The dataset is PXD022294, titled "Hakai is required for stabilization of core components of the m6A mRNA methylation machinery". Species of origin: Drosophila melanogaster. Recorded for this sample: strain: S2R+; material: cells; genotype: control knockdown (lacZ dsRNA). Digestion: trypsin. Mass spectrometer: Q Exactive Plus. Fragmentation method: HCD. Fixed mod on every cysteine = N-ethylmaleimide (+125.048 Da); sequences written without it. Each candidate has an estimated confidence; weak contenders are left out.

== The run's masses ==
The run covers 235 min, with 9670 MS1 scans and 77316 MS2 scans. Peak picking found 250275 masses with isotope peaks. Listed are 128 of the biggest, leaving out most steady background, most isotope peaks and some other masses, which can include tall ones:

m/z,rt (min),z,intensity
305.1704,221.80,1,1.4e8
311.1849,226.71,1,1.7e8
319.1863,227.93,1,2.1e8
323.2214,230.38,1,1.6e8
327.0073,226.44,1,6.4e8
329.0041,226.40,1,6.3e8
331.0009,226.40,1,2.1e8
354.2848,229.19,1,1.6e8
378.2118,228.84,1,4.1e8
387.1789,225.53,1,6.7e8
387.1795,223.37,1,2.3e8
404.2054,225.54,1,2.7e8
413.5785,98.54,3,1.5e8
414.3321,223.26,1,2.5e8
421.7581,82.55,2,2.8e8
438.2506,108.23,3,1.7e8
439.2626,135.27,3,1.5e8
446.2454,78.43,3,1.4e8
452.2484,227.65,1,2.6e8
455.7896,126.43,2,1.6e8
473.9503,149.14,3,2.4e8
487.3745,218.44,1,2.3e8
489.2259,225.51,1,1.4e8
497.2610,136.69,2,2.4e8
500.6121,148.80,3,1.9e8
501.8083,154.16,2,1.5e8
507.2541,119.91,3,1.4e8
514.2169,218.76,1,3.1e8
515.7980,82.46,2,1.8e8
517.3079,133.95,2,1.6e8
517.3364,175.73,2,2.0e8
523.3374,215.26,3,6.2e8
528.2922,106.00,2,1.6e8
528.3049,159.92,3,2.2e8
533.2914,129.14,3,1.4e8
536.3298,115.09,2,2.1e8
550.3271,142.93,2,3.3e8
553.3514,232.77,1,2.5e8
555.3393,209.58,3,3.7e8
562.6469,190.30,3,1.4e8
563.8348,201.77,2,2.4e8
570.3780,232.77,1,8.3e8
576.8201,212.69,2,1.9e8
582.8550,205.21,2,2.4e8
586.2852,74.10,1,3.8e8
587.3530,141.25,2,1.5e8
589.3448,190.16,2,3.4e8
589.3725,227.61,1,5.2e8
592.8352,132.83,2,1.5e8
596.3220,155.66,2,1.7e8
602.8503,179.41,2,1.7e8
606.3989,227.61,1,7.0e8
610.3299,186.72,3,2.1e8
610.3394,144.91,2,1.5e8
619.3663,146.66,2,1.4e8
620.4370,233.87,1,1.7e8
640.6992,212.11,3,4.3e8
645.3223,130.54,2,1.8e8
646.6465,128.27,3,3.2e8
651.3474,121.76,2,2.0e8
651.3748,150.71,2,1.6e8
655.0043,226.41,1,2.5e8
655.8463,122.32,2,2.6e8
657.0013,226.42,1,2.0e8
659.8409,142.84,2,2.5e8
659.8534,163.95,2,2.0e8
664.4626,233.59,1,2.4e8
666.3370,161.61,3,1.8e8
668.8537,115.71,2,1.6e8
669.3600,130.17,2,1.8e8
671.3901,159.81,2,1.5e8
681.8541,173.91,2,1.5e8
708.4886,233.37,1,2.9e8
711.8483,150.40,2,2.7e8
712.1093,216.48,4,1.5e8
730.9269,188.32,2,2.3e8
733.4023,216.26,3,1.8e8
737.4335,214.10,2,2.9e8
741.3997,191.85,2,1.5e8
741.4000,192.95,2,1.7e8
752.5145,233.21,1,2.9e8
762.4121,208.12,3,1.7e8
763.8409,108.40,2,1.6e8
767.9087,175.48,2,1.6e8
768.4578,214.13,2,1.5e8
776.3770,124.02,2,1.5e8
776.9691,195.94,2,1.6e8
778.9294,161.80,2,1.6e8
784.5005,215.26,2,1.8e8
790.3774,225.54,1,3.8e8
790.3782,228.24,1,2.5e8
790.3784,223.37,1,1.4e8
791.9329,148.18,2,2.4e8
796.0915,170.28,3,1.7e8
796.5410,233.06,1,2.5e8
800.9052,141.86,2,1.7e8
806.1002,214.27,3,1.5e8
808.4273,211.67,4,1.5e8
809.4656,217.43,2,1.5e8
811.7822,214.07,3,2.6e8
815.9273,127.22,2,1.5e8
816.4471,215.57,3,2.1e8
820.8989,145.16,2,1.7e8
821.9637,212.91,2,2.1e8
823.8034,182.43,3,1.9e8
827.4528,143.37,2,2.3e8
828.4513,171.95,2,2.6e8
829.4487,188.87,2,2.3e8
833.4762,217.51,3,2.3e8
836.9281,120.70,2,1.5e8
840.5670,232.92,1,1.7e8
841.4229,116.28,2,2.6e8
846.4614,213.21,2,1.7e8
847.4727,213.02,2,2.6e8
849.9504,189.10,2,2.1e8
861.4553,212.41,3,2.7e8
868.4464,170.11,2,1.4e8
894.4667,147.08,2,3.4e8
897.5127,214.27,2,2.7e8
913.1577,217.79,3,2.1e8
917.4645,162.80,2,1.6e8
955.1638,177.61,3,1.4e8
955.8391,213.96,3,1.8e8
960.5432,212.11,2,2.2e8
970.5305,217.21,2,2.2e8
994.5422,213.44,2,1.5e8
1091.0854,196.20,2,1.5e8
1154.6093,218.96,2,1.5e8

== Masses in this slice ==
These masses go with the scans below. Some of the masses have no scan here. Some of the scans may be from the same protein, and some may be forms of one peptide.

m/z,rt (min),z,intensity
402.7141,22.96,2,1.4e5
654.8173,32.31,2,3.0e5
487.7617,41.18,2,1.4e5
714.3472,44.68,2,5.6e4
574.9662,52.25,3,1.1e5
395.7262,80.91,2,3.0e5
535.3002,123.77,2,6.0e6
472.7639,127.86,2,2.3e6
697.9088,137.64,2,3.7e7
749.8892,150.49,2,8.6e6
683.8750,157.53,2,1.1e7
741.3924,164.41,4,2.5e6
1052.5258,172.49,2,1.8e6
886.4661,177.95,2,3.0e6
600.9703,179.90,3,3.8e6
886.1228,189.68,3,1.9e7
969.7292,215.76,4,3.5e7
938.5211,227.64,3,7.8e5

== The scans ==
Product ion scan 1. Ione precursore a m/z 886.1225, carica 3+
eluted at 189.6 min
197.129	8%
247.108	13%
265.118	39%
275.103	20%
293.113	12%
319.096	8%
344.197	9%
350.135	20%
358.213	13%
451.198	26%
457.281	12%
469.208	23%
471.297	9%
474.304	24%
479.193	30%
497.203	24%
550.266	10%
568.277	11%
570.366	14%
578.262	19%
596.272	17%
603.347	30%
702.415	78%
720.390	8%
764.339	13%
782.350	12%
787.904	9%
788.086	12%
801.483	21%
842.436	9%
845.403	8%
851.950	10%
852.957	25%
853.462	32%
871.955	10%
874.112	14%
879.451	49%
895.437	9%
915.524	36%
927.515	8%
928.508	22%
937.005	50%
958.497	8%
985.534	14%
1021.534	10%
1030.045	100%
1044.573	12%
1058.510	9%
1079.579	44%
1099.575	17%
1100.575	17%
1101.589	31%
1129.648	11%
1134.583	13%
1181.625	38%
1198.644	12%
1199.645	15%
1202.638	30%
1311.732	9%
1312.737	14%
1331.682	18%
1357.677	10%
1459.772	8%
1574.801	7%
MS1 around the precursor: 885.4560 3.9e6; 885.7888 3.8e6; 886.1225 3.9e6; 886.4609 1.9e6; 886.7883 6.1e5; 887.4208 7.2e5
Peptide: no confident match

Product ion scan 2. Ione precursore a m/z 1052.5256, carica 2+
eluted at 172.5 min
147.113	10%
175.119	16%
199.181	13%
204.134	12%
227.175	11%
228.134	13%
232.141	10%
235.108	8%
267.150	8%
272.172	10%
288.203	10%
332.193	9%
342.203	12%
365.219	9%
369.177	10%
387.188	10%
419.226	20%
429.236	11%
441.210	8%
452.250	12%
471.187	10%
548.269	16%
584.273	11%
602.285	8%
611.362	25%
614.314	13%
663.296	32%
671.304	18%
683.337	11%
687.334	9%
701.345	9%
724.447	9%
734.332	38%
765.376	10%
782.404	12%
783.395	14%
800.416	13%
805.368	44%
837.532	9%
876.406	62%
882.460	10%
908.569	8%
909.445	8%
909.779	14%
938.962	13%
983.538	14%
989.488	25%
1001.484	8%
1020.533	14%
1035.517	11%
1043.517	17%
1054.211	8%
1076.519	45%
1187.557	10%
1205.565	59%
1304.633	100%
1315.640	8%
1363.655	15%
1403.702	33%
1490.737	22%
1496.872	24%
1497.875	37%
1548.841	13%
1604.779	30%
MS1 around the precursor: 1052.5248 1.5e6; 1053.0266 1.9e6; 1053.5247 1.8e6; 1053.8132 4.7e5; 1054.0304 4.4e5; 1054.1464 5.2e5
Peptide: ILDSANSVVESLAAADESQGK
How sure: 0.99
Lower-ranked matches: n/a
Identified fragments:
147.113	10% "y1"
175.119	16% "?"
199.181	13% "a2"
204.134	12% "y2"
227.175	11% "b2"
228.134	13% "?"
232.141	10% "?"
235.108	8% "?"
267.150	8% "?"
272.172	10% "?"
288.203	10% "?"
332.193	9% "y3"
342.203	12% "b3"
365.219	9% "?"
369.177	10% "?"
387.188	10% "int(LDSA)"
419.226	20% "y4"
429.236	11% "b4"
441.210	8% "?"
452.250	12% "?"
471.187	10% "?"
548.269	16% "y5"
584.273	11% "?"
602.285	8% "?"
611.362	25% "?"
614.314	13% "b6"
663.296	32% "y6"
671.304	18% "?"
683.337	11% "b7-H2O"
687.334	9% "?"
701.345	9% "b7"
724.447	9% "?"
734.332	38% "y7"
765.376	10% "?"
782.404	12% "b8-H2O"
783.395	14% "b8-NH3"
800.416	13% "b8"
805.368	44% "y8"
837.532	9% "?"
876.406	62% "y9"
882.460	10% "b9-NH3"
908.569	8% "?"
909.445	8% "?"
909.779	14% "?"
938.962	13% "?"
983.538	14% "?"
989.488	25% "y10"
1001.484	8% "?"
1020.533	14% "?"
1035.517	11% "?"
1043.517	17% "parent-H2O²⁺"
1054.211	8% "?"
1076.519	45% "y11"
1187.557	10% "y12-H2O"
1205.565	59% "y12"
1304.633	100% "y13"
1315.640	8% "?"
1363.655	15% "?"
1403.702	33% "y14"
1490.737	22% "y15"
1496.872	24% "?"
1497.875	37% "?"
1548.841	13% "?"
1604.779	30% "y16"

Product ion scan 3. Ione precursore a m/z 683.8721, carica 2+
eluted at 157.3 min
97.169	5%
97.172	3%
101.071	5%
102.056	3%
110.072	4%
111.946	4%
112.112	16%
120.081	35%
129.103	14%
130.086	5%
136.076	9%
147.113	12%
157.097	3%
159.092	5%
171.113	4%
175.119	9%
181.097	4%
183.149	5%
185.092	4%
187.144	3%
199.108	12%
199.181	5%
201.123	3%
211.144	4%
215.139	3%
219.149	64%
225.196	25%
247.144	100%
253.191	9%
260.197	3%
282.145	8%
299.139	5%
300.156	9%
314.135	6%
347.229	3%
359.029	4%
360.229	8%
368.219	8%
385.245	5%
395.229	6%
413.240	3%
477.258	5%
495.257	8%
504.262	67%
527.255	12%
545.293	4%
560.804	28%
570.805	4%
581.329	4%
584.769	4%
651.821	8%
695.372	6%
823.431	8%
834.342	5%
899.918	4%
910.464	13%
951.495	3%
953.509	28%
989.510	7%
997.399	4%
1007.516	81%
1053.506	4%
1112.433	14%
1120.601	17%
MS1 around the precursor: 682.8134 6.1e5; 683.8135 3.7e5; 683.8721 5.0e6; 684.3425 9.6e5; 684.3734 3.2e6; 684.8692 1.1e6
Peptide: FVLPSQNSFSIK
How sure: 0.99
Lower-ranked matches: n/a
Identified fragments:
97.169	5% "?"
97.172	3% "?"
101.071	5% "Imm-Q"
102.056	3% "?"
110.072	4% "?"
111.946	4% "?"
112.112	16% "?"
120.081	35% "Imm-F"
129.103	14% "y1-H2O"
130.086	5% "y1-NH3"
136.076	9% "?"
147.113	12% "y1"
157.097	3% "int(PS-CO)"
159.092	5% "?"
171.113	4% "?"
175.119	9% "?"
181.097	4% "?"
183.149	5% "int(LP-CO)"
185.092	4% "int(PS)"
187.144	3% "?"
199.108	12% "?"
199.181	5% "?"
201.123	3% "int(SI)"
211.144	4% "int(LP)"
215.139	3% "?"
219.149	64% "a2"
225.196	25% "?"
247.144	100% "b2"
253.191	9% "?"
260.197	3% "y2"
282.145	8% "?"
299.139	5% "?"
300.156	9% "?"
314.135	6% "?"
347.229	3% "y3"
359.029	4% "?"
360.229	8% "b3"
368.219	8% "?"
385.245	5% "?"
395.229	6% "?"
413.240	3% "?"
477.258	5% "?"
495.257	8% "y9-H2O²⁺"
504.262	67% "y9²⁺"
527.255	12% "?"
545.293	4% "?"
560.804	28% "y10²⁺"
570.805	4% "?"
581.329	4% "y5"
584.769	4% "?"
651.821	8% "?"
695.372	6% "y6"
823.431	8% "y7"
834.342	5% "?"
899.918	4% "?"
910.464	13% "y8"
951.495	3% "?"
953.509	28% "?"
989.510	7% "y9-H2O"
997.399	4% "?"
1007.516	81% "y9"
1053.506	4% "?"
1112.433	14% "?"
1120.601	17% "y10"

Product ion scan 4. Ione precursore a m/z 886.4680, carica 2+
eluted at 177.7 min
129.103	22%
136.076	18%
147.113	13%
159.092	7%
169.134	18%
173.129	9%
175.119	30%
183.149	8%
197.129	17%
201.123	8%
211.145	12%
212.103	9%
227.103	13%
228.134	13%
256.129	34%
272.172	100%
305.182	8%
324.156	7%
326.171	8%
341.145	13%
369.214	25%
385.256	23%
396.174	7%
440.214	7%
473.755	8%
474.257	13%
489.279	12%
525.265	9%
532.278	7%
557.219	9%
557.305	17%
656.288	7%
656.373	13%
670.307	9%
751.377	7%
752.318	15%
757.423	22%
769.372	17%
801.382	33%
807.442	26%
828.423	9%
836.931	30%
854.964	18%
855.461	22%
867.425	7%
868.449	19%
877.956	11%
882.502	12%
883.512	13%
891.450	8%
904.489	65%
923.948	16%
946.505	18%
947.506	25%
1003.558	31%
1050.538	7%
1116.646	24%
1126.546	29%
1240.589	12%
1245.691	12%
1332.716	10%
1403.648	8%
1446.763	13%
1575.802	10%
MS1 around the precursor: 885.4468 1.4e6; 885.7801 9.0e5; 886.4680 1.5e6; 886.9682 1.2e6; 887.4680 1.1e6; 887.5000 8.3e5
Peptide: VPENSELVFTVGDIPR
How sure: 0.99
Lower-ranked matches: n/a
Identified fragments:
129.103	22% "?"
136.076	18% "?"
147.113	13% "?"
159.092	7% "?"
169.134	18% "a2"
173.129	9% "int(TV-CO)"
175.119	30% "y1"
183.149	8% "int(IP-CO)"
197.129	17% "b2"
201.123	8% "int(TV)"
211.145	12% "int(IP)"
212.103	9% "?"
227.103	13% "int(PE)"
228.134	13% "?"
256.129	34% "?"
272.172	100% "y2"
305.182	8% "?"
324.156	7% "?"
326.171	8% "b3"
341.145	13% "int(PEN)"
369.214	25% "?"
385.256	23% "y3"
396.174	7% "?"
440.214	7% "b4"
473.755	8% "?"
474.257	13% "?"
489.279	12% "?"
525.265	9% "?"
532.278	7% "?"
557.219	9% "int(PENSE)"
557.305	17% "y5"
656.288	7% "b6"
656.373	13% "y6"
670.307	9% "int(PENSEL)"
751.377	7% "?"
752.318	15% "?"
757.423	22% "y7"
769.372	17% "b7"
801.382	33% "?"
807.442	26% "?"
828.423	9% "y15-NH3²⁺"
836.931	30% "y15²⁺"
854.964	18% "?"
855.461	22% "?"
867.425	7% "?"
868.449	19% "b8"
877.956	11% "parent-NH3²⁺"
882.502	12% "?"
883.512	13% "?"
891.450	8% "?"
904.489	65% "y8"
923.948	16% "?"
946.505	18% "?"
947.506	25% "?"
1003.558	31% "y9"
1050.538	7% "?"
1116.646	24% "y10"
1126.546	29% "?"
1240.589	12% "?"
1245.691	12% "y11"
1332.716	10% "y12"
1403.648	8% "?"
1446.763	13% "y13"
1575.802	10% "y14"

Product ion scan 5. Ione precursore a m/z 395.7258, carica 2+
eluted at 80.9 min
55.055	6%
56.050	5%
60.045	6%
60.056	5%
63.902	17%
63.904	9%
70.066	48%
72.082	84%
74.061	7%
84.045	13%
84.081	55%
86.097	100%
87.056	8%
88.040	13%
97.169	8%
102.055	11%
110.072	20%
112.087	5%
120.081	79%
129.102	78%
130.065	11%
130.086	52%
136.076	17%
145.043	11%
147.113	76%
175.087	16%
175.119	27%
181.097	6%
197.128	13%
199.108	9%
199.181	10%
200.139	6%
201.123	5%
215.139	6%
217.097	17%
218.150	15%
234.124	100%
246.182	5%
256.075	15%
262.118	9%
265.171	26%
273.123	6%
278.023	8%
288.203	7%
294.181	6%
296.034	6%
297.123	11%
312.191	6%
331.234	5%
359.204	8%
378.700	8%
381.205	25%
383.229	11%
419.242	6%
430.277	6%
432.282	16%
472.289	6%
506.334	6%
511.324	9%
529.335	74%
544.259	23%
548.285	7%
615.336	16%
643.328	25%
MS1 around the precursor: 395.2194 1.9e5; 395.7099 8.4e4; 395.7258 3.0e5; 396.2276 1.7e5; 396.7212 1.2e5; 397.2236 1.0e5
Peptide: NFPTIAK
How sure: 0.90
Lower-ranked matches: n/a
Identified fragments:
55.055	6% "?"
56.050	5% "?"
60.045	6% "?"
60.056	5% "?"
63.902	17% "?"
63.904	9% "?"
70.066	48% "Imm-P"
72.082	84% "?"
74.061	7% "Imm-T"
84.045	13% "?"
84.081	55% "Imm-K-NH3"
86.097	100% "Imm-L/I"
87.056	8% "a1"
88.040	13% "?"
97.169	8% "?"
102.055	11% "?"
110.072	20% "?"
112.087	5% "?"
120.081	79% "Imm-F"
129.102	78% "y1-H2O"
130.065	11% "?"
130.086	52% "y1-NH3"
136.076	17% "?"
145.043	11% "?"
147.113	76% "y1"
175.087	16% "?"
175.119	27% "?"
181.097	6% "int(PT-H2O)"
197.128	13% "int(TI-H2O)"
199.108	9% "int(PT)"
199.181	10% "?"
200.139	6% "y2-H2O"
201.123	5% "y2-NH3"
215.139	6% "int(TI)"
217.097	17% "?"
218.150	15% "y2"
234.124	100% "a2"
246.182	5% "?"
256.075	15% "?"
262.118	9% "b2"
265.171	26% "y5²⁺"
273.123	6% "?"
278.023	8% "?"
288.203	7% "?"
294.181	6% "int(PTI-H2O)"
296.034	6% "?"
297.123	11% "?"
312.191	6% "int(PTI)"
331.234	5% "y3"
359.204	8% "?"
378.700	8% "?"
381.205	25% "?"
383.229	11% "int(PTIA)"
419.242	6% "?"
430.277	6% "?"
432.282	16% "y4"
472.289	6% "?"
506.334	6% "?"
511.324	9% "y5-H2O"
529.335	74% "y5"
544.259	23% "?"
548.285	7% "?"
615.336	16% "?"
643.328	25% "?"

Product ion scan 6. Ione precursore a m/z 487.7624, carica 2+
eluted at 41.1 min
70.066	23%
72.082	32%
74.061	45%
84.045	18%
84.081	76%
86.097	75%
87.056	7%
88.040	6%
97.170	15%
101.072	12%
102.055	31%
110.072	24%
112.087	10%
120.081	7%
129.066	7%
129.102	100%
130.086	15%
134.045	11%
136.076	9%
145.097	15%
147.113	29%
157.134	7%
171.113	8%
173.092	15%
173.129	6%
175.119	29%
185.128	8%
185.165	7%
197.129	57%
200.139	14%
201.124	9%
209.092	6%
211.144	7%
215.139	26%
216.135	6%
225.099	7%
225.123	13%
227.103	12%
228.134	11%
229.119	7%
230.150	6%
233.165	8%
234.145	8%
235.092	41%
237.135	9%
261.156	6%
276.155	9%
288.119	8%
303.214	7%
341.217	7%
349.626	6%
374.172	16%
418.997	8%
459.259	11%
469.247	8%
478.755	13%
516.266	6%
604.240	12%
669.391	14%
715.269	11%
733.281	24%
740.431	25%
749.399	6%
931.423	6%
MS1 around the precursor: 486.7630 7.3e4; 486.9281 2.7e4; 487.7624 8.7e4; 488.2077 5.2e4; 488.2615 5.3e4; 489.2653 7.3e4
Peptide: KTGATPLATD
How sure: 0.99
Lower-ranked matches: n/a
Identified fragments:
70.066	23% "Imm-P"
72.082	32% "?"
74.061	45% "Imm-T"
84.045	18% "?"
84.081	76% "Imm-K-NH3"
86.097	75% "Imm-L/I"
87.056	7% "?"
88.040	6% "Imm-D"
97.170	15% "?"
101.072	12% "?"
102.055	31% "?"
110.072	24% "?"
112.087	10% "?"
120.081	7% "?"
129.066	7% "?"
129.102	100% "?"
130.086	15% "?"
134.045	11% "y1"
136.076	9% "?"
145.097	15% "?"
147.113	29% "?"
157.134	7% "?"
171.113	8% "?"
173.092	15% "?"
173.129	6% "?"
175.119	29% "?"
185.128	8% "?"
185.165	7% "?"
197.129	57% "?"
200.139	14% "?"
201.124	9% "?"
209.092	6% "?"
211.144	7% "?"
215.139	26% "?"
216.135	6% "?"
225.099	7% "?"
225.123	13% "?"
227.103	12% "?"
228.134	11% "?"
229.119	7% "?"
230.150	6% "b2"
233.165	8% "?"
234.145	8% "?"
235.092	41% "y2"
237.135	9% "?"
261.156	6% "?"
276.155	9% "?"
288.119	8% "y3-H2O"
303.214	7% "?"
341.217	7% "?"
349.626	6% "?"
374.172	16% "?"
418.997	8% "?"
459.259	11% "b5"
469.247	8% "?"
478.755	13% "parent-H2O²⁺"
516.266	6% "y5"
604.240	12% "?"
669.391	14% "b7"
715.269	11% "?"
733.281	24% "?"
740.431	25% "b8"
749.399	6% "?"
931.423	6% "?"

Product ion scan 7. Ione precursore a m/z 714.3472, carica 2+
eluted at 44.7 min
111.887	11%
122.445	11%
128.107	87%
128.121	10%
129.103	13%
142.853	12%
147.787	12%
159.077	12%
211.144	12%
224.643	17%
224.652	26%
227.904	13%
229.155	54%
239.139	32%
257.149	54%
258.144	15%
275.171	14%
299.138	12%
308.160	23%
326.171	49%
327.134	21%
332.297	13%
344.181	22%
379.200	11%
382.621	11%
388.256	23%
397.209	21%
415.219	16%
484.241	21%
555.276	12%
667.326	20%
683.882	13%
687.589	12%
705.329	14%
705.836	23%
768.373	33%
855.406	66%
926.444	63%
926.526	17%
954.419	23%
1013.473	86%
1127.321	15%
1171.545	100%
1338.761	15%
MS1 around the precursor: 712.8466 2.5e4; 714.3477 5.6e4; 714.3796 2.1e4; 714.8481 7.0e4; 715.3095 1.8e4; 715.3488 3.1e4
Peptide: no reliable match

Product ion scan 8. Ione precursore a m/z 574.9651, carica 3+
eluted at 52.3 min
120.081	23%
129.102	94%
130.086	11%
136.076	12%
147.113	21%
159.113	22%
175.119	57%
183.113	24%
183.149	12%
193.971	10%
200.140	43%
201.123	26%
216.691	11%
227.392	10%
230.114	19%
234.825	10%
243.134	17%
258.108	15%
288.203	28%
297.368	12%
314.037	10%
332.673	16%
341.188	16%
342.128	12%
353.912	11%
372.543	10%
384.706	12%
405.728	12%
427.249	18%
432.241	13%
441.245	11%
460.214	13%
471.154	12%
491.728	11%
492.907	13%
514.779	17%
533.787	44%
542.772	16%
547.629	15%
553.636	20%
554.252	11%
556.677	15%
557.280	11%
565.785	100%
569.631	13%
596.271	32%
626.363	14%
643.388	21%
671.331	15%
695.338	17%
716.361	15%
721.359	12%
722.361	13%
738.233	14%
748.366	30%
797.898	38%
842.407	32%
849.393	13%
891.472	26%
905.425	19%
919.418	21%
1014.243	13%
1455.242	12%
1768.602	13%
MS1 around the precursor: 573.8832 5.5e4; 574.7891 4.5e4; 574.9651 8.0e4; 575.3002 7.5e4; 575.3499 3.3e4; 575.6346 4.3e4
Peptide: KVTQSHSLFVSQM[+15.9949]SK
How sure: 0.99
Lower-ranked matches: n/a
Identified fragments:
120.081	23% "Imm-F"
129.102	94% "y1-H2O"
130.086	11% "y1-NH3"
136.076	12% "?"
147.113	21% "y1"
159.113	22% "?"
175.119	57% "?"
183.113	24% "?"
183.149	12% "?"
193.971	10% "?"
200.140	43% "?"
201.123	26% "?"
216.691	11% "?"
227.392	10% "?"
230.114	19% "?"
234.825	10% "?"
243.134	17% "?"
258.108	15% "?"
288.203	28% "?"
297.368	12% "?"
314.037	10% "?"
332.673	16% "b6-NH3²⁺"
341.188	16% "b6²⁺"
342.128	12% "?"
353.912	11% "?"
372.543	10% "?"
384.706	12% "b7²⁺"
405.728	12% "?"
427.249	18% "?"
432.241	13% "b8-H2O²⁺"
441.245	11% "b8²⁺"
460.214	13% "?"
471.154	12% "?"
491.728	11% "?"
492.907	13% "?"
514.779	17% "b9²⁺"
533.787	44% "?"
542.772	16% "?"
547.629	15% "?"
553.636	20% "parent-CH4SO³⁺"
554.252	11% "?"
556.677	15% "?"
557.280	11% "?"
565.785	100% "?"
569.631	13% "?"
596.271	32% "y5"
626.363	14% "?"
643.388	21% "?"
671.331	15% "?"
695.338	17% "y6"
716.361	15% "y13-CH4SO²⁺"
721.359	12% "?"
722.361	13% "?"
738.233	14% "?"
748.366	30% "y13²⁺"
797.898	38% "y14²⁺"
842.407	32% "y7"
849.393	13% "?"
891.472	26% "?"
905.425	19% "?"
919.418	21% "?"
1014.243	13% "?"
1455.242	12% "?"
1768.602	13% "?"

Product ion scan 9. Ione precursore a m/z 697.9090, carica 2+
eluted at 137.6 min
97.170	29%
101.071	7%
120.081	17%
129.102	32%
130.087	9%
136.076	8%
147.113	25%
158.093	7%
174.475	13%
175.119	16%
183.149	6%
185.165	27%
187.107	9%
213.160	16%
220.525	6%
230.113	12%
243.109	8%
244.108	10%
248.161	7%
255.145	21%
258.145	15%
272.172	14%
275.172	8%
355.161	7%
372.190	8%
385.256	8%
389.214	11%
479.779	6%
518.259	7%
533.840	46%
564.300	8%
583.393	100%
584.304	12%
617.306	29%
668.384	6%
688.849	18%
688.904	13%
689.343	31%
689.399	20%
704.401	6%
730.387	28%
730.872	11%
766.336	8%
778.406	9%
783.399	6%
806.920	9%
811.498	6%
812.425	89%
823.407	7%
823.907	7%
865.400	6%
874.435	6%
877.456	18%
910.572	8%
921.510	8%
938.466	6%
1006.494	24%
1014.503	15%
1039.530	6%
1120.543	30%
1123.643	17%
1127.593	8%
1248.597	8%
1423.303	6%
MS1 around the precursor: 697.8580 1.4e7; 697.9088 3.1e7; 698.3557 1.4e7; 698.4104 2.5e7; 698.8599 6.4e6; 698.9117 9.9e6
Peptide: unidentified
Part of the spectrum fits: RTPFDLFENQK, 2+, precursor 697.86. Ions: 147.113 [y1], 275.172 [y2], 389.214 [y3], 518.259 [y4], 617.306 [b5], 730.387 [b6], 778.406 [y6], 877.456 [b7], 1006.494 [b8], 1120.543 [b9], 1248.597 [b10]

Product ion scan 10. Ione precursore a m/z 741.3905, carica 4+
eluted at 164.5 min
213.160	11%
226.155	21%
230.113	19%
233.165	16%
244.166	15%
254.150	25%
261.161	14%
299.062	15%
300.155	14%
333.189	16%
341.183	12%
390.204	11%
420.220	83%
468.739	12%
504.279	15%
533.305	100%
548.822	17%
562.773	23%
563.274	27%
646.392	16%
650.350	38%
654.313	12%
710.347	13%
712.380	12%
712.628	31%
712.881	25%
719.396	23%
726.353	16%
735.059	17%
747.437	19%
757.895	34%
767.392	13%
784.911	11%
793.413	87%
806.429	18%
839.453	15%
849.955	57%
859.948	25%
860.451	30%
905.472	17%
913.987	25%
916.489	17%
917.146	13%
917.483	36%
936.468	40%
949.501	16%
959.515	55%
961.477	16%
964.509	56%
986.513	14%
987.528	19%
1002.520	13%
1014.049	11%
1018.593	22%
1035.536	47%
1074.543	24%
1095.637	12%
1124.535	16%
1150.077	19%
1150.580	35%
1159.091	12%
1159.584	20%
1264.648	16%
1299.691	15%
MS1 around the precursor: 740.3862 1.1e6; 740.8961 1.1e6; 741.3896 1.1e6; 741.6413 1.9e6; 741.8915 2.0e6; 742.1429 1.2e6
Peptide: GTLIGHNGWVTQIATNPKDPDTIISASR
How sure: 0.99
Lower-ranked matches: n/a
Identified fragments:
213.160	11% "?"
226.155	21% "int(PK)"
230.113	19% "int(TQ)"
233.165	16% "?"
244.166	15% "a3"
254.150	25% "b3-H2O"
261.161	14% "?"
299.062	15% "?"
300.155	14% "?"
333.189	16% "y3"
341.183	12% "int(PKD)"
390.204	11% "?"
420.220	83% "y4"
468.739	12% "b9²⁺"
504.279	15% "?"
533.305	100% "y5"
548.822	17% "?"
562.773	23% "?"
563.274	27% "?"
646.392	16% "y6"
650.350	38% "y12²⁺"
654.313	12% "int(PKDPDT)"
710.347	13% "?"
712.380	12% "?"
712.628	31% "?"
712.881	25% "?"
719.396	23% "?"
726.353	16% "?"
735.059	17% "?"
747.437	19% "y7"
757.895	34% "y14²⁺"
767.392	13% "?"
784.911	11% "?"
793.413	87% "y15²⁺"
806.429	18% "?"
839.453	15% "?"
849.955	57% "y16²⁺"
859.948	25% "?"
860.451	30% "?"
905.472	17% "y17-NH3²⁺"
913.987	25% "y17²⁺"
916.489	17% "?"
917.146	13% "?"
917.483	36% "?"
936.468	40% "b9"
949.501	16% "?"
959.515	55% "y9"
961.477	16% "?"
964.509	56% "y18²⁺"
986.513	14% "?"
987.528	19% "?"
1002.520	13% "b19²⁺"
1014.049	11% "y19²⁺"
1018.593	22% "?"
1035.536	47% "b10"
1074.543	24% "y10"
1095.637	12% "?"
1124.535	16% "?"
1150.077	19% "b22-H2O²⁺"
1150.580	35% "b22-NH3²⁺"
1159.091	12% "b22²⁺"
1159.584	20% "b22²⁺ iso1"
1264.648	16% "b12"
1299.691	15% "y12"

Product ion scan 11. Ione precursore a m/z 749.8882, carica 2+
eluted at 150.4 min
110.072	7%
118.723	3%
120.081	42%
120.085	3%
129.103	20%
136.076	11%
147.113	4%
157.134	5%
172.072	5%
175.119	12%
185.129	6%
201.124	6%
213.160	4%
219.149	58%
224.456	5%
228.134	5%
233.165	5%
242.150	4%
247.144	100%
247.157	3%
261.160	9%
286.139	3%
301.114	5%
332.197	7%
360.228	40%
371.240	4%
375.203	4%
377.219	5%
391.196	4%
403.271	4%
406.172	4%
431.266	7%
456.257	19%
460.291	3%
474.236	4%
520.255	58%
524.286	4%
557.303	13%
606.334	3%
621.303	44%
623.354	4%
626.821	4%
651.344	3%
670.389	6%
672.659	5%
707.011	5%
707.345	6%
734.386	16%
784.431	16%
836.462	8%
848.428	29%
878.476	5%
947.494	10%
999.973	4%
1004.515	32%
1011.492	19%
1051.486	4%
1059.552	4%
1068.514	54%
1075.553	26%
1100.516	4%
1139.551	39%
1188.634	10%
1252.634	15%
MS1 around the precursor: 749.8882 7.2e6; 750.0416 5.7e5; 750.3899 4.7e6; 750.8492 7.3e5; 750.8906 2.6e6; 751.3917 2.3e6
Peptide: VFLAGYNLTPTM[+15.9949]R
How sure: 0.99
Lower-ranked matches: n/a
Identified fragments:
110.072	7% "?"
118.723	3% "?"
120.081	42% "Imm-F"
120.085	3% "?"
129.103	20% "?"
136.076	11% "Imm-Y"
147.113	4% "?"
157.134	5% "int(LA-CO)"
172.072	5% "?"
175.119	12% "y1"
185.129	6% "int(LA)"
201.124	6% "?"
213.160	4% "?"
219.149	58% "a2"
224.456	5% "?"
228.134	5% "int(NL)"
233.165	5% "int(FL-CO)"
242.150	4% "int(LAG)"
247.144	100% "b2"
247.157	3% "?"
261.160	9% "int(FL)"
286.139	3% "?"
301.114	5% "?"
332.197	7% "int(FLA)"
360.228	40% "b3"
371.240	4% "?"
375.203	4% "?"
377.219	5% "?"
391.196	4% "int(YNL)"
403.271	4% "a4"
406.172	4% "y3-NH3"
431.266	7% "b4"
456.257	19% "y4-CH4SO"
460.291	3% "?"
474.236	4% "?"
520.255	58% "y4"
524.286	4% "?"
557.303	13% "y5-CH4SO"
606.334	3% "?"
621.303	44% "y5"
623.354	4% "a6"
626.821	4% "y11²⁺"
651.344	3% "b6"
670.389	6% "y6-CH4SO"
672.659	5% "?"
707.011	5% "?"
707.345	6% "?"
734.386	16% "y6"
784.431	16% "y7-CH4SO"
836.462	8% "?"
848.428	29% "y7"
878.476	5% "b8"
947.494	10% "y8-CH4SO"
999.973	4% "?"
1004.515	32% "y9-CH4SO"
1011.492	19% "y8"
1051.486	4% "y9-NH3"
1059.552	4% "b10-NH3"
1068.514	54% "y9"
1075.553	26% "y10-CH4SO"
1100.516	4% "?"
1139.551	39% "y10"
1188.634	10% "y11-CH4SO"
1252.634	15% "y11"

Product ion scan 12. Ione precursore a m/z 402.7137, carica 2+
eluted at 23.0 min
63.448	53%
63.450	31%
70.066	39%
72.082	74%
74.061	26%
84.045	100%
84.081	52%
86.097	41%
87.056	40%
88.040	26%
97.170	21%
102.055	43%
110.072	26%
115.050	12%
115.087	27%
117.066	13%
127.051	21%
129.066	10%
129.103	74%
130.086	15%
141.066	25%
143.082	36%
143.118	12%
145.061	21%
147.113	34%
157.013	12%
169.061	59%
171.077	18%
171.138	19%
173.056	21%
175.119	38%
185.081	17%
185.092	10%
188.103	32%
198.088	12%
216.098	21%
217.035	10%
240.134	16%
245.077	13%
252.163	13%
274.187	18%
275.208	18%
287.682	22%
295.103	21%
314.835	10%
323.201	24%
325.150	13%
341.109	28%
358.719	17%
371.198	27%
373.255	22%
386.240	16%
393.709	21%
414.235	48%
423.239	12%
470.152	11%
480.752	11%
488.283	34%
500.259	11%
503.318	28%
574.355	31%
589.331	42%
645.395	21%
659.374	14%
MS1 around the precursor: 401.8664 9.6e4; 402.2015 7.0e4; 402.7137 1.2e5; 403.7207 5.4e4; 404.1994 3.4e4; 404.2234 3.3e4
Peptide: NTTDVVR
How sure: 0.98
Lower-ranked matches: n/a
Identified fragments:
63.448	53% "?"
63.450	31% "?"
70.066	39% "?"
72.082	74% "Imm-V"
74.061	26% "Imm-T"
84.045	100% "?"
84.081	52% "?"
86.097	41% "?"
87.056	40% "a1"
88.040	26% "Imm-D"
97.170	21% "?"
102.055	43% "?"
110.072	26% "?"
115.050	12% "?"
115.087	27% "?"
117.066	13% "?"
127.051	21% "?"
129.066	10% "?"
129.103	74% "?"
130.086	15% "?"
141.066	25% "?"
143.082	36% "?"
143.118	12% "?"
145.061	21% "?"
147.113	34% "?"
157.013	12% "?"
169.061	59% "?"
171.077	18% "?"
171.138	19% "?"
173.056	21% "?"
175.119	38% "y1"
185.081	17% "?"
185.092	10% "?"
188.103	32% "a2"
198.088	12% "b2-H2O"
216.098	21% "b2"
217.035	10% "?"
240.134	16% "?"
245.077	13% "?"
252.163	13% "?"
274.187	18% "y2"
275.208	18% "?"
287.682	22% "?"
295.103	21% "?"
314.835	10% "?"
323.201	24% "?"
325.150	13% "?"
341.109	28% "?"
358.719	17% "?"
371.198	27% "?"
373.255	22% "y3"
386.240	16% "?"
393.709	21% "parent-H2O²⁺"
414.235	48% "?"
423.239	12% "?"
470.152	11% "?"
480.752	11% "?"
488.283	34% "y4"
500.259	11% "?"
503.318	28% "?"
574.355	31% "?"
589.331	42% "y5"
645.395	21% "?"
659.374	14% "?"

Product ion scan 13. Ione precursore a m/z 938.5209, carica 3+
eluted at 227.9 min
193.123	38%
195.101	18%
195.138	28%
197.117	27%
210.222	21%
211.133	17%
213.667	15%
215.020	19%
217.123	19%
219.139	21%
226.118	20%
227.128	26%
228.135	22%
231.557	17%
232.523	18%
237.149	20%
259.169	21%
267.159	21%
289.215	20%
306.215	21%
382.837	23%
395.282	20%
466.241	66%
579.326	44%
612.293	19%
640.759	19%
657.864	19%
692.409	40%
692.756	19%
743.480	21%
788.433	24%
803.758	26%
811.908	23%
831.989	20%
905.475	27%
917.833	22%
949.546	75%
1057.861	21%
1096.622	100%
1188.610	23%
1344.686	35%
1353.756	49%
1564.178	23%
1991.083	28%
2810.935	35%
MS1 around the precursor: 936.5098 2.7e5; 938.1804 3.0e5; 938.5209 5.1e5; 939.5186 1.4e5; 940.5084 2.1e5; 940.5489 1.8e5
Peptide: no peptide assigned

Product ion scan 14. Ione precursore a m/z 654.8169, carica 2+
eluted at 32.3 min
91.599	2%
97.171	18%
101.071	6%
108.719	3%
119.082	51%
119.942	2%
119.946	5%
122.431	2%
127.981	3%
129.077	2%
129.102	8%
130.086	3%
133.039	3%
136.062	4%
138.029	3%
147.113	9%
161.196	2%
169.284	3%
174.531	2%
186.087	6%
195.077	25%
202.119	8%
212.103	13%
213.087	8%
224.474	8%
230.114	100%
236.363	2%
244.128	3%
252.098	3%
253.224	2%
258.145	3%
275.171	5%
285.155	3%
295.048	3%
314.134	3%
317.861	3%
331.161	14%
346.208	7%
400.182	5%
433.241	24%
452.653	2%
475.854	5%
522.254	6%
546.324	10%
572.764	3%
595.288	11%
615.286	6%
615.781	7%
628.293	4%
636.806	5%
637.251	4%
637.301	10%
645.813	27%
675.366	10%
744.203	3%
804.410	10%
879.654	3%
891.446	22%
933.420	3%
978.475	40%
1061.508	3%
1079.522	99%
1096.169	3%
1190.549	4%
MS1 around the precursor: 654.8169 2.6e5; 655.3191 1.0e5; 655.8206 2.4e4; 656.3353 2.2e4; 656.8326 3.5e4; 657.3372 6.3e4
Peptide: TQTSSEELSAQK
How sure: 0.99
Lower-ranked matches: n/a
Identified fragments:
91.599	2% "?"
97.171	18% "?"
101.071	6% "Imm-Q"
108.719	3% "?"
119.082	51% "?"
119.942	2% "?"
119.946	5% "?"
122.431	2% "?"
127.981	3% "?"
129.077	2% "?"
129.102	8% "y1-H2O"
130.086	3% "y1-NH3"
133.039	3% "?"
136.062	4% "?"
138.029	3% "?"
147.113	9% "y1"
161.196	2% "?"
169.284	3% "?"
174.531	2% "?"
186.087	6% "?"
195.077	25% "?"
202.119	8% "a2"
212.103	13% "b2-H2O"
213.087	8% "b2-NH3"
224.474	8% "?"
230.114	100% "b2"
236.363	2% "?"
244.128	3% "?"
252.098	3% "?"
253.224	2% "?"
258.145	3% "y2-NH3"
275.171	5% "y2"
285.155	3% "?"
295.048	3% "?"
314.134	3% "b3-NH3"
317.861	3% "?"
331.161	14% "b3"
346.208	7% "y3"
400.182	5% "b4-H2O"
433.241	24% "y4"
452.653	2% "?"
475.854	5% "?"
522.254	6% "?"
546.324	10% "y5"
572.764	3% "?"
595.288	11% "y11-H2O²⁺"
615.286	6% "?"
615.781	7% "?"
628.293	4% "?"
636.806	5% "?"
637.251	4% "?"
637.301	10% "?"
645.813	27% "parent-H2O²⁺"
675.366	10% "y6"
744.203	3% "?"
804.410	10% "y7"
879.654	3% "?"
891.446	22% "y8"
933.420	3% "?"
978.475	40% "y9"
1061.508	3% "y10-H2O"
1079.522	99% "y10"
1096.169	3% "?"
1190.549	4% "y11-NH3"

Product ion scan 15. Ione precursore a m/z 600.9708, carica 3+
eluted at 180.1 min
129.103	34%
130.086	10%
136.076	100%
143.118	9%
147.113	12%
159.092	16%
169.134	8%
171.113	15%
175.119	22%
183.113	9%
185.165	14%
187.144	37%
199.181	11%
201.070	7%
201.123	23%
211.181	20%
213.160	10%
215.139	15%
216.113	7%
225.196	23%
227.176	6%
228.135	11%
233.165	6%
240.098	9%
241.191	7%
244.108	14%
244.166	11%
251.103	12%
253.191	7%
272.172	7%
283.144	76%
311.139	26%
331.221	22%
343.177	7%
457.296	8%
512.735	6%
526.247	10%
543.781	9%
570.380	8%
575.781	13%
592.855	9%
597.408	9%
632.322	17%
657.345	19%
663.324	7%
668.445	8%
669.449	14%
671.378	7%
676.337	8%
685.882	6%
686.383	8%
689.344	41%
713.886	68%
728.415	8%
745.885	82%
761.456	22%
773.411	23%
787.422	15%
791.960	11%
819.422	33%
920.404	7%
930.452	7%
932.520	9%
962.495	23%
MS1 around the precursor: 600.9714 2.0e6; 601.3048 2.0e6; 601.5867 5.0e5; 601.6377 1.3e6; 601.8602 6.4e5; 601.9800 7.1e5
Peptide: YFLNLVLM[+15.9949]DTEDRR
How sure: 0.99
Lower-ranked matches: n/a
Identified fragments:
129.103	34% "?"
130.086	10% "?"
136.076	100% "Imm-Y"
143.118	9% "?"
147.113	12% "?"
159.092	16% "?"
169.134	8% "?"
171.113	15% "?"
175.119	22% "y1"
183.113	9% "?"
185.165	14% "int(LV-CO)"
187.144	37% "?"
199.181	11% "?"
201.070	7% "?"
201.123	23% "?"
211.181	20% "?"
213.160	10% "int(LV)"
215.139	15% "?"
216.113	7% "?"
225.196	23% "?"
227.176	6% "?"
228.135	11% "int(LN)"
233.165	6% "?"
240.098	9% "?"
241.191	7% "?"
244.108	14% "?"
244.166	11% "?"
251.103	12% "?"
253.191	7% "?"
272.172	7% "?"
283.144	76% "a2"
311.139	26% "b2"
331.221	22% "y2"
343.177	7% "?"
457.296	8% "?"
512.735	6% "?"
526.247	10% "y8²⁺"
543.781	9% "y9-CH4SO²⁺"
570.380	8% "?"
575.781	13% "y9²⁺"
592.855	9% "?"
597.408	9% "?"
632.322	17% "y10²⁺"
657.345	19% "y11-CH4SO²⁺"
663.324	7% "?"
668.445	8% "?"
669.449	14% "?"
671.378	7% "?"
676.337	8% "y5"
685.882	6% "?"
686.383	8% "?"
689.344	41% "y11²⁺"
713.886	68% "y12-CH4SO²⁺"
728.415	8% "?"
745.885	82% "y12²⁺"
761.456	22% "?"
773.411	23% "?"
787.422	15% "y13-CH4SO²⁺"
791.960	11% "?"
819.422	33% "y13²⁺"
920.404	7% "?"
930.452	7% "?"
932.520	9% "?"
962.495	23% "?"

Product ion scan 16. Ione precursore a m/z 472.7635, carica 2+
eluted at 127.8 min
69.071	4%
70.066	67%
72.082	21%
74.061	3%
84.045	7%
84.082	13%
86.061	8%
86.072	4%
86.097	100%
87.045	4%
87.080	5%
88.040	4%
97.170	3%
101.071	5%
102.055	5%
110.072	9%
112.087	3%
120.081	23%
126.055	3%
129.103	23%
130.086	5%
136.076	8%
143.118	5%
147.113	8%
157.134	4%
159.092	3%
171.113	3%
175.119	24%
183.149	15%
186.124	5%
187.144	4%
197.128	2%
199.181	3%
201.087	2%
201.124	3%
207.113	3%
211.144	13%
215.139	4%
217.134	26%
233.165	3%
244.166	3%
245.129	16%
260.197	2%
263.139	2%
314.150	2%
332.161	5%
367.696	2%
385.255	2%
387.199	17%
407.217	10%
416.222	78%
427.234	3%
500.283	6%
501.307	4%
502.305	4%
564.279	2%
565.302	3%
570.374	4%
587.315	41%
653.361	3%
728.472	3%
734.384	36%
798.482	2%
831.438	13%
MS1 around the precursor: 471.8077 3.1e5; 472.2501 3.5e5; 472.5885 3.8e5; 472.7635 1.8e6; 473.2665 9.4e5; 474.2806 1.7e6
Peptide: IPFSLPDR
How sure: 0.99
Lower-ranked matches: n/a
Identified fragments:
69.071	4% "?"
70.066	67% "Imm-P"
72.082	21% "?"
74.061	3% "?"
84.045	7% "?"
84.082	13% "?"
86.061	8% "?"
86.072	4% "?"
86.097	100% "Imm-L/I"
87.045	4% "?"
87.080	5% "?"
88.040	4% "Imm-D"
97.170	3% "?"
101.071	5% "?"
102.055	5% "?"
110.072	9% "?"
112.087	3% "Imm-R-NH3"
120.081	23% "Imm-F"
126.055	3% "?"
129.103	23% "?"
130.086	5% "?"
136.076	8% "?"
143.118	5% "?"
147.113	8% "?"
157.134	4% "?"
159.092	3% "?"
171.113	3% "?"
175.119	24% "y1"
183.149	15% "a2"
186.124	5% "?"
187.144	4% "?"
197.128	2% "?"
199.181	3% "?"
201.087	2% "?"
201.124	3% "int(SL)"
207.113	3% "?"
211.144	13% "b2"
215.139	4% "?"
217.134	26% "int(PF-CO)"
233.165	3% "?"
244.166	3% "?"
245.129	16% "int(PF)"
260.197	2% "?"
263.139	2% "?"
314.150	2% "int(PFS-H2O)"
332.161	5% "int(PFS)"
367.696	2% "y6²⁺"
385.255	2% "?"
387.199	17% "y3"
407.217	10% "y7-H2O²⁺"
416.222	78% "y7²⁺"
427.234	3% "b4-H2O"
500.283	6% "y4"
501.307	4% "?"
502.305	4% "?"
564.279	2% "?"
565.302	3% "?"
570.374	4% "?"
587.315	41% "y5"
653.361	3% "?"
728.472	3% "?"
734.384	36% "y6"
798.482	2% "?"
831.438	13% "y7"

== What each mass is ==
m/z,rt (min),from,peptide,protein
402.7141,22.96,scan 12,NTTDVVR,CoRest
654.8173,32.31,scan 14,TQTSSEELSAQK,CoRest
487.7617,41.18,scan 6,KTGATPLATD,Vps26
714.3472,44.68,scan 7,unassigned,-
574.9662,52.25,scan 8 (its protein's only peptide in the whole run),KVTQSHSLFVSQM[+15.9949]SK,Rbf (rests on one peptide)
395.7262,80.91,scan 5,NFPTIAK,CoRest
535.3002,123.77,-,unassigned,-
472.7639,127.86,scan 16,IPFSLPDR,LanB1
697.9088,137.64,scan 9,unassigned,-
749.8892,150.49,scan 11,VFLAGYNLTPTM[+15.9949]R,Vps26
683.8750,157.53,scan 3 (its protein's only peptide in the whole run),FVLPSQNSFSIK,Mvl (rests on one peptide)
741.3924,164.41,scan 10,GTLIGHNGWVTQIATNPKDPDTIISASR,Rack1
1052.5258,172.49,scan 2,ILDSANSVVESLAAADESQGK,LanB1
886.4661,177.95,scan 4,VPENSELVFTVGDIPR,LanB1
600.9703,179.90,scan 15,YFLNLVLM[+15.9949]DTEDRR,Vps26
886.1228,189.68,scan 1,unassigned,-
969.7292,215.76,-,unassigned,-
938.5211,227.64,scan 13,unassigned,-

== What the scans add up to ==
- Scans 2, 4 and 16: 3 peptides of Laminin subunit beta-1 (LanB1, P11046). These scans cover residues 611-626, 676-683 and 1590-1610 of its 1788 residues.
- Scans 5, 12 and 14: 3 peptides of REST corepressor (CoRest, Q59E36). These scans cover residues 7-13, 325-331 and 520-531 of its 590 residues.
- Scans 6, 11 and 15: 3 peptides of Vacuolar protein sorting-associated protein 26 (Vps26, Q9W552). These scans cover residues 247-259, 269-282 and 469-478 of its 478 residues.